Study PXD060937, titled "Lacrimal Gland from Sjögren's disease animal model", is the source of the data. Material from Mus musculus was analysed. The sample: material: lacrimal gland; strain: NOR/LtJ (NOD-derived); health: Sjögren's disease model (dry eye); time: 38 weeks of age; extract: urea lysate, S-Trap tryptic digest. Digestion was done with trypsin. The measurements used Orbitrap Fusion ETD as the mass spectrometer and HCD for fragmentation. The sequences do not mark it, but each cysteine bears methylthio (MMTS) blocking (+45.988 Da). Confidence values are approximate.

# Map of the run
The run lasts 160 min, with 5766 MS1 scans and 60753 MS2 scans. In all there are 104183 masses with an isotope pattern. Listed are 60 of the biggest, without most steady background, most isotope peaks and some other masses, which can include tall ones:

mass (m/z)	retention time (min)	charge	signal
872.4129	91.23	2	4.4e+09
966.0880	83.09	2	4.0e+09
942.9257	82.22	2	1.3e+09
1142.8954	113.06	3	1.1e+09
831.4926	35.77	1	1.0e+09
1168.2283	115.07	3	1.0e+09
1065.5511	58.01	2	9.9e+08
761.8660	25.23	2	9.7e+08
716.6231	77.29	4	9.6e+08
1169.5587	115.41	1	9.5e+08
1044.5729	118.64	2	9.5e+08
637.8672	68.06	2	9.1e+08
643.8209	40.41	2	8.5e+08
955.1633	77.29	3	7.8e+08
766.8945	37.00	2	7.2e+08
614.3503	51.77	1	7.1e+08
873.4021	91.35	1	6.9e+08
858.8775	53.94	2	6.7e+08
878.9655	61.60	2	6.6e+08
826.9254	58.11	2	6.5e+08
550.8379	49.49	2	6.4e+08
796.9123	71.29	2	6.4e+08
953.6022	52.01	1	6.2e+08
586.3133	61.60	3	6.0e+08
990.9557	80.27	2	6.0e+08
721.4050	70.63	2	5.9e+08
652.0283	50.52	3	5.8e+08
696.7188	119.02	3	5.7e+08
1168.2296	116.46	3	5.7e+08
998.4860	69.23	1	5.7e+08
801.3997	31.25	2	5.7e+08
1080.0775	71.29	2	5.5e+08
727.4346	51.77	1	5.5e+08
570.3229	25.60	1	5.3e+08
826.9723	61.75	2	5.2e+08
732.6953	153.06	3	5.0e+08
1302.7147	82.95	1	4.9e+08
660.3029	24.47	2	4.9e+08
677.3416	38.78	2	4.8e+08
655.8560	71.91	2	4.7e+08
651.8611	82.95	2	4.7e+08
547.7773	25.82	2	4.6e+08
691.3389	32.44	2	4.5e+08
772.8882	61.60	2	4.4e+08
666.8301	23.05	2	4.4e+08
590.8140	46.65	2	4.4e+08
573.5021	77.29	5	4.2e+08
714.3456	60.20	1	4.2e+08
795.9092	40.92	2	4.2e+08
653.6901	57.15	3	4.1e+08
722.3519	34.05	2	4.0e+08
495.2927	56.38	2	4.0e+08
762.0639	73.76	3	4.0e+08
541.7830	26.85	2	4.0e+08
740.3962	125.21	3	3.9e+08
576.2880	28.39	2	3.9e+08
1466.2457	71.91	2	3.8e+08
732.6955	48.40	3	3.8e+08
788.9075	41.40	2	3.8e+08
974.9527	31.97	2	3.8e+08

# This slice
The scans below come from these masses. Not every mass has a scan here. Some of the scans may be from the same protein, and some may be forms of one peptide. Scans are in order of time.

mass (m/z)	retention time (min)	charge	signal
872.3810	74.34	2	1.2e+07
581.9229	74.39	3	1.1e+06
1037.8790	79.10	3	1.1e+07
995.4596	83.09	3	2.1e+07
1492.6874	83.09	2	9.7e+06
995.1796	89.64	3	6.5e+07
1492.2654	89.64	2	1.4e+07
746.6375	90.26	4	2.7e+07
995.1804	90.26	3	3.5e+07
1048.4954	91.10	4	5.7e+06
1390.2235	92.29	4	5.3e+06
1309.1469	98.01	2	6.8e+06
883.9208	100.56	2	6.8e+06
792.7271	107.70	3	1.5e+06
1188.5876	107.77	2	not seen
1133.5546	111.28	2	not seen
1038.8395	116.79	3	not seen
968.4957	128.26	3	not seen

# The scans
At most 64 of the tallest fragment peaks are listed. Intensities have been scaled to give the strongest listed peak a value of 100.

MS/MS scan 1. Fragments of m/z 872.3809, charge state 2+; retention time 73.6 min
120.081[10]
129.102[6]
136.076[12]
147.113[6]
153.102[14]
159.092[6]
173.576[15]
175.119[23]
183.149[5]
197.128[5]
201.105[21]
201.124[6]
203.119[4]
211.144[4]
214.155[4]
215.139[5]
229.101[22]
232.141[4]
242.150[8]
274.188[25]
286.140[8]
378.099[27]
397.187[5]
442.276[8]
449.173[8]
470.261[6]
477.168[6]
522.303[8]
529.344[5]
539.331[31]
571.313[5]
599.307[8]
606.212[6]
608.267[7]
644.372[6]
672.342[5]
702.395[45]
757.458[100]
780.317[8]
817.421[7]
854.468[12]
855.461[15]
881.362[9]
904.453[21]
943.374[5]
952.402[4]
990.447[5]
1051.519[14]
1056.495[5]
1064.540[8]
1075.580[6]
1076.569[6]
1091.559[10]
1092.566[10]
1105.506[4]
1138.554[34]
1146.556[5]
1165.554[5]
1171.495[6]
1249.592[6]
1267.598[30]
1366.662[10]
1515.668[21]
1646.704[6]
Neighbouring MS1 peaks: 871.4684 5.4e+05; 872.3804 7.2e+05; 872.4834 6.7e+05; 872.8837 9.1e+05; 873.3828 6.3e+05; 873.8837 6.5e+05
Peak assignments:
y1	175.119
y2	232.141
y4	442.276
y5	539.331
y6	702.395
y7	817.421
y8	904.453
y9	1051.519
y10	1138.554
y11	1267.598
y12	1366.662
y13	1515.668
y14	1646.704
b2	229.101
b3	378.099
b4	477.168
b5	606.212
y5-NH3	522.303
y11-H2O	1249.592
a2	201.105
a4	449.173
internal PL-CO	183.149
internal PL	211.144
Imm-F	120.081
Imm-Y	136.076
Candidates, best first: {"PMCVESFSDYPPLGR": "99%"}
From: Elongation factor 1-alpha 1 (Eef1a1, P10126)

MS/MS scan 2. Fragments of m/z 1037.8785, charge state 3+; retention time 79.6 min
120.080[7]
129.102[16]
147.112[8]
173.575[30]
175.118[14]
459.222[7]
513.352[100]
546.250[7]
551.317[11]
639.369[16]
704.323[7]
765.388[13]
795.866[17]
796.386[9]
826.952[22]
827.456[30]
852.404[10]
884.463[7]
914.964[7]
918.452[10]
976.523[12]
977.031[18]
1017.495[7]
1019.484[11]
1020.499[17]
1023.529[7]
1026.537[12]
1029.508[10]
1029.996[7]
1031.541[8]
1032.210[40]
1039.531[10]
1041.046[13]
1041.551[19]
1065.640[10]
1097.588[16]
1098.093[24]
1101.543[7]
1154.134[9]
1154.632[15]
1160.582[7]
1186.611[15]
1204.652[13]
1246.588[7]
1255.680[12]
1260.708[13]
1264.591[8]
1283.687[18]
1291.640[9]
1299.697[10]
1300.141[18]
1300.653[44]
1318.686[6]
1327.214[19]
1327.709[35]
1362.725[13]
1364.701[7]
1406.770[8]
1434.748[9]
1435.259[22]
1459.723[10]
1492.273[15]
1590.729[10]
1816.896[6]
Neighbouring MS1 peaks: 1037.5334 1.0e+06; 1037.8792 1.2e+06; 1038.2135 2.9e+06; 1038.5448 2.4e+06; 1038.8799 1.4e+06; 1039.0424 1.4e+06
Peak assignments:
y1	175.118
y4	513.352
y11^2	639.369
y14^2	826.952
y15^2	884.463
y17^2	976.523
y18^2	1041.046
y19^2	1097.588
y20^2	1154.134
y21^2	1204.652
y23^2	1283.687
y24^2	1327.214
y25^2	1362.725
y27^2	1434.748
y28^2	1492.273
b5	459.222
b6	546.250
b8	704.323
b10	918.452
b11	1031.541
b12	1160.582
b15	1459.723
b25^2	1300.141
y11-NH3	1260.708
y24-NH3^2	1318.686
b16-H2O	1590.729
b16-H2O^2	795.866
b17-H2O^2	852.404
b18-H2O	1816.896
b25-NH3^2	1291.640
precursor-NH3^3	1032.210
y14^2 13C	827.456
y17^2 13C	977.031
y18^2 13C	1041.551
y19^2 13C	1098.093
y20^2 13C	1154.632
b25^2 13C	1300.653
y24^2 13C	1327.709
y27^2 13C	1435.259
Candidates, best first: {"KDGSASGTTLLEALDCILPPTRPTDKPLR": "98%"}
From: Elongation factor 1-alpha 1 (Eef1a1, P10126)

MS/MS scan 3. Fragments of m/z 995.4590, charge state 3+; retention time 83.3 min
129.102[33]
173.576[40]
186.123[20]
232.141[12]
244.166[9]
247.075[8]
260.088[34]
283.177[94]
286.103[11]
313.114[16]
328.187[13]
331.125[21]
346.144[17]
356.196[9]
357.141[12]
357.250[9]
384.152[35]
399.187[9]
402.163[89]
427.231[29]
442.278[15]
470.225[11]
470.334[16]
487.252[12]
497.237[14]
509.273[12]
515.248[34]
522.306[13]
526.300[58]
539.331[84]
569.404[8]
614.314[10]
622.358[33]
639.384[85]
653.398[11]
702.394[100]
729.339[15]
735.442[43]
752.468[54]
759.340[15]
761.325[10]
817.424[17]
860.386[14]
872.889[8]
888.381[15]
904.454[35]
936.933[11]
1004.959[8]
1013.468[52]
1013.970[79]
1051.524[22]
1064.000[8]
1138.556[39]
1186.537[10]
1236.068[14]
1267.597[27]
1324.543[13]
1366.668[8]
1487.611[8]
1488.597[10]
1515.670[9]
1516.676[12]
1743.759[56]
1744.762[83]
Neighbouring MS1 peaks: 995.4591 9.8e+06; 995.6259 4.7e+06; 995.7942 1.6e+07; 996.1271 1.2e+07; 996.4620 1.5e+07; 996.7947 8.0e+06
Relative to scan 1, this peptide measures about 1240.61 Da heavier. The peaks in common include that scan's y6, y7, y8, y9, y10, y11, y12 and y13.
Peak assignments:
y2	232.141
y4	442.278
y5	539.331
y6	702.394
y7	817.424
y8	904.454
y9	1051.524
y10	1138.556
y11	1267.597
y12	1366.668
y13	1515.670
y15	1743.759
y18^2	1013.468
b3	260.088
b4	331.125
b5	402.163
b6	515.248
b7	614.314
b8	729.339
b9	860.386
y5-NH3	522.306
y18-NH3^2	1004.959
b4-H2O	313.114
b5-H2O	384.152
b6-H2O	497.237
a6	487.252
internal GK	186.123
internal DM	247.075
internal PGK	283.177
internal IVD	328.187
internal VDM	346.144
y18^2 13C	1013.970
y13 13C	1516.676
y15 13C	1744.762
Candidates, best first: {"SGDAAIVDMVPGKPMCVESFSDYPPLGR": "99%"}
From: Elongation factor 1-alpha 1 (Eef1a1, P10126)

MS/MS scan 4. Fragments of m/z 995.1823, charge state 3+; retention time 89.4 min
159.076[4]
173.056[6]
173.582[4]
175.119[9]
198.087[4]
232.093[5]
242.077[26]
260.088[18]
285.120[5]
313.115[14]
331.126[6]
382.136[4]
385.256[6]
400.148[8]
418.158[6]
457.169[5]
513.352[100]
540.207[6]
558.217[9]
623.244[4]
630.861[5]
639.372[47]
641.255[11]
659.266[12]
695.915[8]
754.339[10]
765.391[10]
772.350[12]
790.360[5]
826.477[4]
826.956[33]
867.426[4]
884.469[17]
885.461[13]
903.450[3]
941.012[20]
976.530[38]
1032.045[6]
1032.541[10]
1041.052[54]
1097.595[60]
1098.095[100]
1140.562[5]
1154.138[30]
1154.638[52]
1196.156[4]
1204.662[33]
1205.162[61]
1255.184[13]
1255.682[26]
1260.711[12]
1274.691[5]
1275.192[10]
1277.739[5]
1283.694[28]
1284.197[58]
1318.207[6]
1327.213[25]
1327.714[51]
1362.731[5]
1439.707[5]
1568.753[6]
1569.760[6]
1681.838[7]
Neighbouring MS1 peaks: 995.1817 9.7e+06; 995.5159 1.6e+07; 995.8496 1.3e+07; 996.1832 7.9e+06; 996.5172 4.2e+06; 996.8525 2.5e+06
Relative to scan 2, this peptide measures about 128.09 Da lighter. Recurring here: that scan's y17^2, y18^2, y19^2, y20^2, y21^2, y23^2, y24^2 and y25^2. Shifted by that mass: scan 2's b5 to 331.126 (b4 here), b6 to 418.158 (b5 here), b10 to 790.360 (b9 here), b11 to 903.450 (b10 here).
Peak assignments:
y1	175.119
y3	385.256
y4	513.352
y7	826.477
y11	1277.739
y11^2	639.372
y12^2	695.915
y14^2	826.956
y15^2	884.469
y16^2	941.012
y17^2	976.530
y18^2	1041.052
y19^2	1097.595
y20^2	1154.138
y21^2	1204.662
y22^2	1255.184
y23^2	1283.694
y24^2	1327.213
y25^2	1362.731
b2	173.056
b3	260.088
b4	331.126
b5	418.158
b9	790.360
b10	903.450
y11-NH3	1260.711
y11-NH3^2	630.861
y18-H2O^2	1032.045
y18-NH3^2	1032.541
y21-NH3^2	1196.156
y23-H2O^2	1274.691
y23-NH3^2	1275.192
y24-H2O^2	1318.207
b3-H2O	242.077
b4-H2O	313.115
b5-H2O	400.148
b6-H2O	457.169
b7-H2O	558.217
b8-H2O	659.266
b9-H2O	772.350
a3	232.093
internal SA	159.076
y19^2 13C	1098.095
y20^2 13C	1154.638
y21^2 13C	1205.162
y22^2 13C	1255.682
y23^2 13C	1284.197
y24^2 13C	1327.714
Candidates, best first: {"DGSASGTTLLEALDCILPPTRPTDKPLR": "99%"}
From: Elongation factor 1-alpha 1 (Eef1a1, P10126)

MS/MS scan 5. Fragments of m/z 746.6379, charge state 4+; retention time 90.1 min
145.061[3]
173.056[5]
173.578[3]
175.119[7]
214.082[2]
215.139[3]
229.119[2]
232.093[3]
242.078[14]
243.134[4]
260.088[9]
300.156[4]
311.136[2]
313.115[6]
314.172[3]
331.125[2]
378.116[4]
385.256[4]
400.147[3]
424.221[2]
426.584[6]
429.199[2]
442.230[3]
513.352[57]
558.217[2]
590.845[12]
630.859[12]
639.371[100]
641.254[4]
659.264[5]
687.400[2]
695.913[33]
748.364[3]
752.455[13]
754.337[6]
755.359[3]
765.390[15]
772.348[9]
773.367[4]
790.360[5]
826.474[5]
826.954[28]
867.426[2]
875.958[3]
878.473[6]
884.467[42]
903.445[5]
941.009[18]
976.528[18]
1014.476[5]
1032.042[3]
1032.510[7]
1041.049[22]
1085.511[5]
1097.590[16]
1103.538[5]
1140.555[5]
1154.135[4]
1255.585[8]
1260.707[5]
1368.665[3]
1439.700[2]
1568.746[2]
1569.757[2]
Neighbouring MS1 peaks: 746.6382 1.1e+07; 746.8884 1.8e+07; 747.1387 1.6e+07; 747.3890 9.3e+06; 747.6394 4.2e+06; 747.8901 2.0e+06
Same neutral mass as scan 4, in a different charge state. The peaks in common include that scan's y12^2, y14^2, y15^2, y16^2, y17^2, y18^2, y19^2 and y20^2.
Peak assignments:
y1	175.119
y3	385.256
y4	513.352
y7	826.474
y10^2	590.845
y11^2	639.371
y11^3	426.584
y12^2	695.913
y13^2	752.455
y14^2	826.954
y15^2	884.467
y16^2	941.009
y17^2	976.528
y18^2	1041.049
y19^2	1097.590
y20^2	1154.135
b2	173.056
b3	260.088
b4	331.125
b9	790.360
b10	903.445
y11-NH3	1260.707
y11-NH3^2	630.859
y12-NH3^2	687.400
y15-NH3^2	875.958
y18-H2O^2	1032.042
b3-H2O	242.078
b4-H2O	313.115
b5-H2O	400.147
b7-H2O	558.217
b8-H2O	659.264
b9-H2O	772.348
b11-H2O	1014.476
b12-H2O	1085.511
a2	145.061
a3	232.093
internal TL	215.139
internal LD	229.119
internal LE	243.134
internal ALD	300.156
internal LEA	314.172
internal LDC	378.116
internal EALD	429.199
internal PTDK	442.230
Candidates, best first: {"DGSASGTTLLEALDCILPPTRPTDKPLR": "99%"}
From: Elongation factor 1-alpha 1 (Eef1a1, P10126)

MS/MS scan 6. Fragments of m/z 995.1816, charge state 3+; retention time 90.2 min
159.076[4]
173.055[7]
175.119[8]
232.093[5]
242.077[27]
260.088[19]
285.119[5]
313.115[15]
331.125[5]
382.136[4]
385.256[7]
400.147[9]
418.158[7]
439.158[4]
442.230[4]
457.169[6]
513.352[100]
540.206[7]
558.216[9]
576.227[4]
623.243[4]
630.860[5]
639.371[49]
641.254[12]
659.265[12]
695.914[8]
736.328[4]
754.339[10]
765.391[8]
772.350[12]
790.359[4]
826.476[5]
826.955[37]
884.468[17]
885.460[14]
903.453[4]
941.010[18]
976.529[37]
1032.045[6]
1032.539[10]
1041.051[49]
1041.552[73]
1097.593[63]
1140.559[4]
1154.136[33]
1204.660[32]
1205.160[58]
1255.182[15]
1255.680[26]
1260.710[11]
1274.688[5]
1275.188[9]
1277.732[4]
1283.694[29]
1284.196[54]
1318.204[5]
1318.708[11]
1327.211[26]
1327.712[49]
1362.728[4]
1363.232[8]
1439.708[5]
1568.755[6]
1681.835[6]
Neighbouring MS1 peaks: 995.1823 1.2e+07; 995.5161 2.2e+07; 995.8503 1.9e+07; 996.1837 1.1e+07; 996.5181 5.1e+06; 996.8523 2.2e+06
The same neutral mass as scan 5, at another charge and at about the same time. Recurring here: scan 5's y12^2, y14^2, y15^2, y16^2, y17^2, y18^2, y19^2 and y20^2.
Peak assignments:
y1	175.119
y3	385.256
y4	513.352
y7	826.476
y11	1277.732
y11^2	639.371
y12^2	695.914
y14^2	826.955
y15^2	884.468
y16^2	941.010
y17^2	976.529
y18^2	1041.051
y19^2	1097.593
y20^2	1154.136
y21^2	1204.660
y22^2	1255.182
y23^2	1283.694
y24^2	1327.211
y25^2	1362.728
b2	173.055
b3	260.088
b4	331.125
b5	418.158
b7	576.227
b9	790.359
y11-NH3	1260.710
y11-NH3^2	630.860
y18-H2O^2	1032.045
y18-NH3^2	1032.539
y23-H2O^2	1274.688
y23-NH3^2	1275.188
y24-H2O^2	1318.204
b3-H2O	242.077
b4-H2O	313.115
b5-H2O	400.147
b6-H2O	457.169
b7-H2O	558.216
b8-H2O	659.265
b9-H2O	772.350
a3	232.093
internal SA	159.076
internal PTDK	442.230
y18^2 13C	1041.552
y21^2 13C	1205.160
y22^2 13C	1255.680
y23^2 13C	1284.196
y24-H2O^2 13C	1318.708
y24^2 13C	1327.712
y25^2 13C	1363.232
Candidates, best first: {"DGSASGTTLLEALDCILPPTRPTDKPLR": "99%"}
From: Elongation factor 1-alpha 1 (Eef1a1, P10126)

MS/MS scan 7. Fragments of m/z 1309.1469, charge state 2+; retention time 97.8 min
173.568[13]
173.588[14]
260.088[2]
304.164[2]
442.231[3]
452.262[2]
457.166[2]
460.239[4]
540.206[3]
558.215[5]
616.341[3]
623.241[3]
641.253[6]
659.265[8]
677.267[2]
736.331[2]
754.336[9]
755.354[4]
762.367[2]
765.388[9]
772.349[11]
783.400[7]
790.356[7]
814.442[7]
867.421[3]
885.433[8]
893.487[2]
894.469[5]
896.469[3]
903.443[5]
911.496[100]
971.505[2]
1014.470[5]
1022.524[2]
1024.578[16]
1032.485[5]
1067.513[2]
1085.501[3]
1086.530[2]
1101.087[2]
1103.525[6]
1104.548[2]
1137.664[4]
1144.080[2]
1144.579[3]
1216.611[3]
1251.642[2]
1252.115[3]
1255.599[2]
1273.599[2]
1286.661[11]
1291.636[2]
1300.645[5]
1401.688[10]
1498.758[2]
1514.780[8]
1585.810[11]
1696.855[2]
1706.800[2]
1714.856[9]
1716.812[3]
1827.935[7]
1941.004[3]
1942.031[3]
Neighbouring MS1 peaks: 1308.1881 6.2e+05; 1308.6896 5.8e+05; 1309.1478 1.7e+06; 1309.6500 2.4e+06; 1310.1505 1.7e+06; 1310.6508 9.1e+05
Compared with scan 5, this peptide measures about 366.24 Da lighter. The peaks in common include that scan's b3, b9 and b10. Shifted by that mass: that scan's y7 to 460.239 (y4 here).
Peak assignments:
y4	460.239
y5	616.341
y7	814.442
y8	911.496
y9	1024.578
y10	1137.664
y11	1286.661
y12	1401.688
y13	1514.780
y14	1585.810
y15	1714.856
y16	1827.935
y17	1941.004
y21^2	1144.080
y24^2	1251.642
b3	260.088
b9	790.356
b10	903.443
b11	1032.485
b12	1103.525
b13	1216.611
b17	1706.800
y4-H2O	442.231
y8-H2O	893.487
y8-NH3	894.469
y15-H2O	1696.855
b6-H2O	457.166
b7-H2O	558.215
b8-H2O	659.265
b9-H2O	772.349
b10-H2O	885.433
b11-H2O	1014.470
b12-H2O	1085.501
a9	762.367
precursor-NH3^2	1300.645
internal PPTR	452.262
y21^2 13C	1144.579
Candidates, best first: {"DGSASGTTLLEALDCILPPTRPTDK": "99%"}
From: Elongation factor 1-alpha 1 (Eef1a1, P10126)

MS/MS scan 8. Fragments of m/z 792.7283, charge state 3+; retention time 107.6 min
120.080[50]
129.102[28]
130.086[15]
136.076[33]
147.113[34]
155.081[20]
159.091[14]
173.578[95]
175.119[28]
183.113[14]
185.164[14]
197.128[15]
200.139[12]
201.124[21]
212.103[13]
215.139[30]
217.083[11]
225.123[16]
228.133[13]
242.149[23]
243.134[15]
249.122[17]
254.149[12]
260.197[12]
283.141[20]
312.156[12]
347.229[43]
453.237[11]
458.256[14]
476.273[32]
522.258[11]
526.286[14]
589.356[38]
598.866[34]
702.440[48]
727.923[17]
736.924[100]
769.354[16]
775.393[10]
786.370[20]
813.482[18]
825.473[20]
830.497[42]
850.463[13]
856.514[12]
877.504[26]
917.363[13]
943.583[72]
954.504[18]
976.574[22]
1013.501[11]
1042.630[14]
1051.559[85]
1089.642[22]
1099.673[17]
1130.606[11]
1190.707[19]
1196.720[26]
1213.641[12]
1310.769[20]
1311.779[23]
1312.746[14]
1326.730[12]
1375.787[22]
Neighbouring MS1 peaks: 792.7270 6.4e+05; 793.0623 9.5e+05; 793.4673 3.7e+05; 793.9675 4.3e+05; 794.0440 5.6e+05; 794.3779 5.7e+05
Peak assignments:
y1	147.113
y2	260.197
y3	347.229
y4	476.273
y5	589.356
y6	702.440
y7	830.497
y8	943.583
y10	1099.673
y11	1196.720
y11^2	598.866
y13	1310.769
b2	243.134
b7	786.370
y1-H2O	129.102
y1-NH3	130.086
y4-H2O	458.256
b2-H2O	225.123
b4-H2O	453.237
a2	215.139
internal GGP	212.103
internal PGV	254.149
y13 13C	1311.779
Candidates, best first: {"ELDLSNNCMGGPGVLQLLESLK": "99%"}
From: Ribonuclease inhibitor (Rnh1, Q91VI7)

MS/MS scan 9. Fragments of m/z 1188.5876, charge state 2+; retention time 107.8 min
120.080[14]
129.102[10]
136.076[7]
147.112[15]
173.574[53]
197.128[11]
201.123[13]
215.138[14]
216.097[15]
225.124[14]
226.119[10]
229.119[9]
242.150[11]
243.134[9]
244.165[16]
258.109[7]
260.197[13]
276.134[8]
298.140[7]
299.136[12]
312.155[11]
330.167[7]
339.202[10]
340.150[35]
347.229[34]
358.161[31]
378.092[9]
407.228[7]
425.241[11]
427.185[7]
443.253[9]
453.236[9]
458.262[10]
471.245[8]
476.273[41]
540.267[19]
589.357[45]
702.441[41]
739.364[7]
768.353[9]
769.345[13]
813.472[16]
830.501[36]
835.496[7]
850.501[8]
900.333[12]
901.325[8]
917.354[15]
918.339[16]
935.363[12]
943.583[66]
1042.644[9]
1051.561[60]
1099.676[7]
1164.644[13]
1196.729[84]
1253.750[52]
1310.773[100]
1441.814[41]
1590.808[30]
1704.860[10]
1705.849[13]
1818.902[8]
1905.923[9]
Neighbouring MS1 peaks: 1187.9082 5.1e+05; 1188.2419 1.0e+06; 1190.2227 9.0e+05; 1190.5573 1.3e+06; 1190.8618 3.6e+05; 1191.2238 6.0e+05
Same neutral mass as scan 8, in a different charge state and at about the same time. The peaks in common include scan 8's y4, y5, y6, y7, y8, y10, y11 and y13.
Peak assignments:
y1	147.112
y2	260.197
y3	347.229
y4	476.273
y5	589.357
y6	702.441
y7	830.501
y8	943.583
y9	1042.644
y10	1099.676
y11	1196.729
y12	1253.750
y13	1310.773
y14	1441.814
y15	1590.808
y16	1704.860
y17	1818.902
y18	1905.923
b2	243.134
b3	358.161
b4	471.245
b8	935.363
y1-H2O	129.102
y4-H2O	458.262
y7-NH3	813.472
b2-H2O	225.124
b3-H2O	340.150
b4-H2O	453.236
b5-H2O	540.267
b7-H2O	768.353
b7-NH3	769.345
b8-H2O	917.354
b8-NH3	918.339
a2	215.138
a3	330.167
a4	443.253
internal LS	201.123
internal LD	229.119
internal LQ	242.150
internal NNC	378.092
y16 13C	1705.849
Candidates, best first: {"ELDLSNNCMGGPGVLQLLESLK": "99%"}
From: Ribonuclease inhibitor (Rnh1, Q91VI7)

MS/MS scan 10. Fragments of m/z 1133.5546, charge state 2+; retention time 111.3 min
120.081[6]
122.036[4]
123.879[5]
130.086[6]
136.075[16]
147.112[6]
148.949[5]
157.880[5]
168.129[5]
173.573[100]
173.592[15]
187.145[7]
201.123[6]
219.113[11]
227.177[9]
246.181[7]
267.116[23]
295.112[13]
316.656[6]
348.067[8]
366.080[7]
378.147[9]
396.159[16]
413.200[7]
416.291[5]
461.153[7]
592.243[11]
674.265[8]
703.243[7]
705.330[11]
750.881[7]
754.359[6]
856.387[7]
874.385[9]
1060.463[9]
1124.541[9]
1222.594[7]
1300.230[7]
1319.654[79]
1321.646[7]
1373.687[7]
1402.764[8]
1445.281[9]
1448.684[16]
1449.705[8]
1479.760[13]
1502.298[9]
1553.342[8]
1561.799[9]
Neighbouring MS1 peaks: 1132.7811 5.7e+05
Peak assignments:
y1	147.112
y10	1222.594
y11	1319.654
y12	1448.684
y13	1561.799
b2	227.177
b5	592.243
b6	705.330
y1-NH3	130.086
precursor-H2O^2	1124.541
internal CES-H2O	348.067
internal CES	366.080
internal PGCQLE	674.265
Candidates, best first: {"LLCESLLEPGCQLESLWIK": "90%"}
From: Ribonuclease inhibitor (Rnh1, Q91VI7)

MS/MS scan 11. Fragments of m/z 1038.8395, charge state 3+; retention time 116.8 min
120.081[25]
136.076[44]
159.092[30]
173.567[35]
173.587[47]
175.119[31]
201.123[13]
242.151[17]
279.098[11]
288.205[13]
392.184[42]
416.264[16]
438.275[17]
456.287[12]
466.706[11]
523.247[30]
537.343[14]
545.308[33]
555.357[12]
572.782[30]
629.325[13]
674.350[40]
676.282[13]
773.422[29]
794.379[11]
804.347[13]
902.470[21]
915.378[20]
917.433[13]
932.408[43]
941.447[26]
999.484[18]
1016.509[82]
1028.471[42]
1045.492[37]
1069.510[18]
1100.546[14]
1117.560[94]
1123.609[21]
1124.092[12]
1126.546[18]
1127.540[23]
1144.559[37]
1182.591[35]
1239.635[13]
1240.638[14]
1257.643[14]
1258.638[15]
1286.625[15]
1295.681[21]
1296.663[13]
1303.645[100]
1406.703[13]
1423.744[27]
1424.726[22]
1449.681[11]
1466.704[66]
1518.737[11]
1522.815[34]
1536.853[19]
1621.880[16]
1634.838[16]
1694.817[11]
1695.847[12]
Peak assignments:
y1	175.119
y2	288.205
y3	416.264
y4	545.308
y5	674.350
y6	773.422
y7	902.470
y8	1016.509
y9	1117.560
y10	1303.645
y11	1466.704
y13	1694.817
b6	676.282
b7	804.347
b8	932.408
b9	1045.492
b10	1144.559
b11	1257.643
y8-NH3	999.484
y9-NH3	1100.546
y10-NH3	1286.625
y11-NH3	1449.681
b8-NH3	915.378
b9-NH3	1028.471
b10-H2O	1126.546
b10-NH3	1127.540
b11-H2O	1239.635
internal LQ	242.151
internal YD	279.098
internal LYD	392.184
Imm-Y	136.076
Imm-W	159.092
b11-H2O 13C	1240.638
b11 13C	1258.638
Candidates, best first: {"QPSCTLQQLVLYDIYWTNEVEEQLR": "99%"}
From: Ribonuclease inhibitor (Rnh1, Q91VI7)

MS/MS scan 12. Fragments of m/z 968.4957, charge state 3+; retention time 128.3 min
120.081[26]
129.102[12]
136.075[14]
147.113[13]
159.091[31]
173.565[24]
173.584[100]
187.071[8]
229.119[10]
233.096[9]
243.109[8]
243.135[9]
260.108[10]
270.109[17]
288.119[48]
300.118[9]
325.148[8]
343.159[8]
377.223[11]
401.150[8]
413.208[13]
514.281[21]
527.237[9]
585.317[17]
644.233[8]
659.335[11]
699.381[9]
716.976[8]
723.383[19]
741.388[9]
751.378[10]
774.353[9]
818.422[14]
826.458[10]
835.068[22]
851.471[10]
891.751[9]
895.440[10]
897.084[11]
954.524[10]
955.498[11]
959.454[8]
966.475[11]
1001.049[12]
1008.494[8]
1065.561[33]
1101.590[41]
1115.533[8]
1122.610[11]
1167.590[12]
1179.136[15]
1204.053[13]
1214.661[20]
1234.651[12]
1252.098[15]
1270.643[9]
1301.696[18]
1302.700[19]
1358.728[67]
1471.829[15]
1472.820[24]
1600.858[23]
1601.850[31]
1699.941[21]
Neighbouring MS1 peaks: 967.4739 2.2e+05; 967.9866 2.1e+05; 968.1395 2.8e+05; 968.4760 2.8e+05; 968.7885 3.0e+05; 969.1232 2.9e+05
Peak assignments:
y1	147.113
y3	377.223
y4	514.281
y5	585.317
y7	826.458
y8	954.524
y9	1101.590
y10	1214.661
y11	1301.696
y12	1358.728
y13	1471.829
y14	1600.858
y15	1699.941
y18^2	1001.049
y19^2	1065.561
y21^2	1179.136
b2	187.071
b3	288.119
b7	774.353
y1-H2O	129.102
y22-NH3^2	1234.651
b3-H2O	270.109
b4-H2O	401.150
b6-NH3	644.233
internal VE	229.119
internal TM	233.096
internal QN	243.109
internal IE	243.135
internal MQ	260.108
Imm-F	120.081
y11 13C	1302.700
y13 13C	1472.820
y14 13C	1601.850
Candidates, best first: {"ADTMQNIESTIVELGSIFQQLAHMVK": "99%"}
From: Syntaxin-5 (Stx5, Q8K1E0)

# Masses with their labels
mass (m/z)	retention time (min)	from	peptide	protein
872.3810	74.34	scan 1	PMCVESFSDYPPLGR	Eef1a1
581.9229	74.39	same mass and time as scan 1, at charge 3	PMCVESFSDYPPLGR	Eef1a1
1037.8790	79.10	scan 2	KDGSASGTTLLEALDCILPPTRPTDKPLR	Eef1a1
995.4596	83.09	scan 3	SGDAAIVDMVPGKPMCVESFSDYPPLGR	Eef1a1
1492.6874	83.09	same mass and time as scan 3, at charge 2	SGDAAIVDMVPGKPMCVESFSDYPPLGR	Eef1a1
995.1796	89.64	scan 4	DGSASGTTLLEALDCILPPTRPTDKPLR	Eef1a1
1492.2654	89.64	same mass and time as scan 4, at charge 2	DGSASGTTLLEALDCILPPTRPTDKPLR	Eef1a1
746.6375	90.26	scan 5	DGSASGTTLLEALDCILPPTRPTDKPLR	Eef1a1
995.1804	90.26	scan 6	DGSASGTTLLEALDCILPPTRPTDKPLR	Eef1a1
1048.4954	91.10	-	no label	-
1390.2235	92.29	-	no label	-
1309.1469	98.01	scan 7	DGSASGTTLLEALDCILPPTRPTDK	Eef1a1
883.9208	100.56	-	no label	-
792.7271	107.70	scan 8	ELDLSNNCMGGPGVLQLLESLK	Rnh1
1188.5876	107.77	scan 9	ELDLSNNCMGGPGVLQLLESLK	Rnh1
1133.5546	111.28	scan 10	LLCESLLEPGCQLESLWIK	Rnh1
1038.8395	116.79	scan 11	QPSCTLQQLVLYDIYWTNEVEEQLR	Rnh1
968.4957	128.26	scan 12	ADTMQNIESTIVELGSIFQQLAHMVK	Stx5

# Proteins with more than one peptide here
- Scans 1, 2, 3, 4, 5, 6 and 7: 5 peptides of Elongation factor 1-alpha 1 (Eef1a1, P10126). These scans cover residues 219-247 and 396-423 of its 462 residues.
- Scans 8, 9, 10 and 11: 3 peptides of Ribonuclease inhibitor (Rnh1, Q91VI7). These scans cover residues 298-316 and 397-443 of its 456 residues.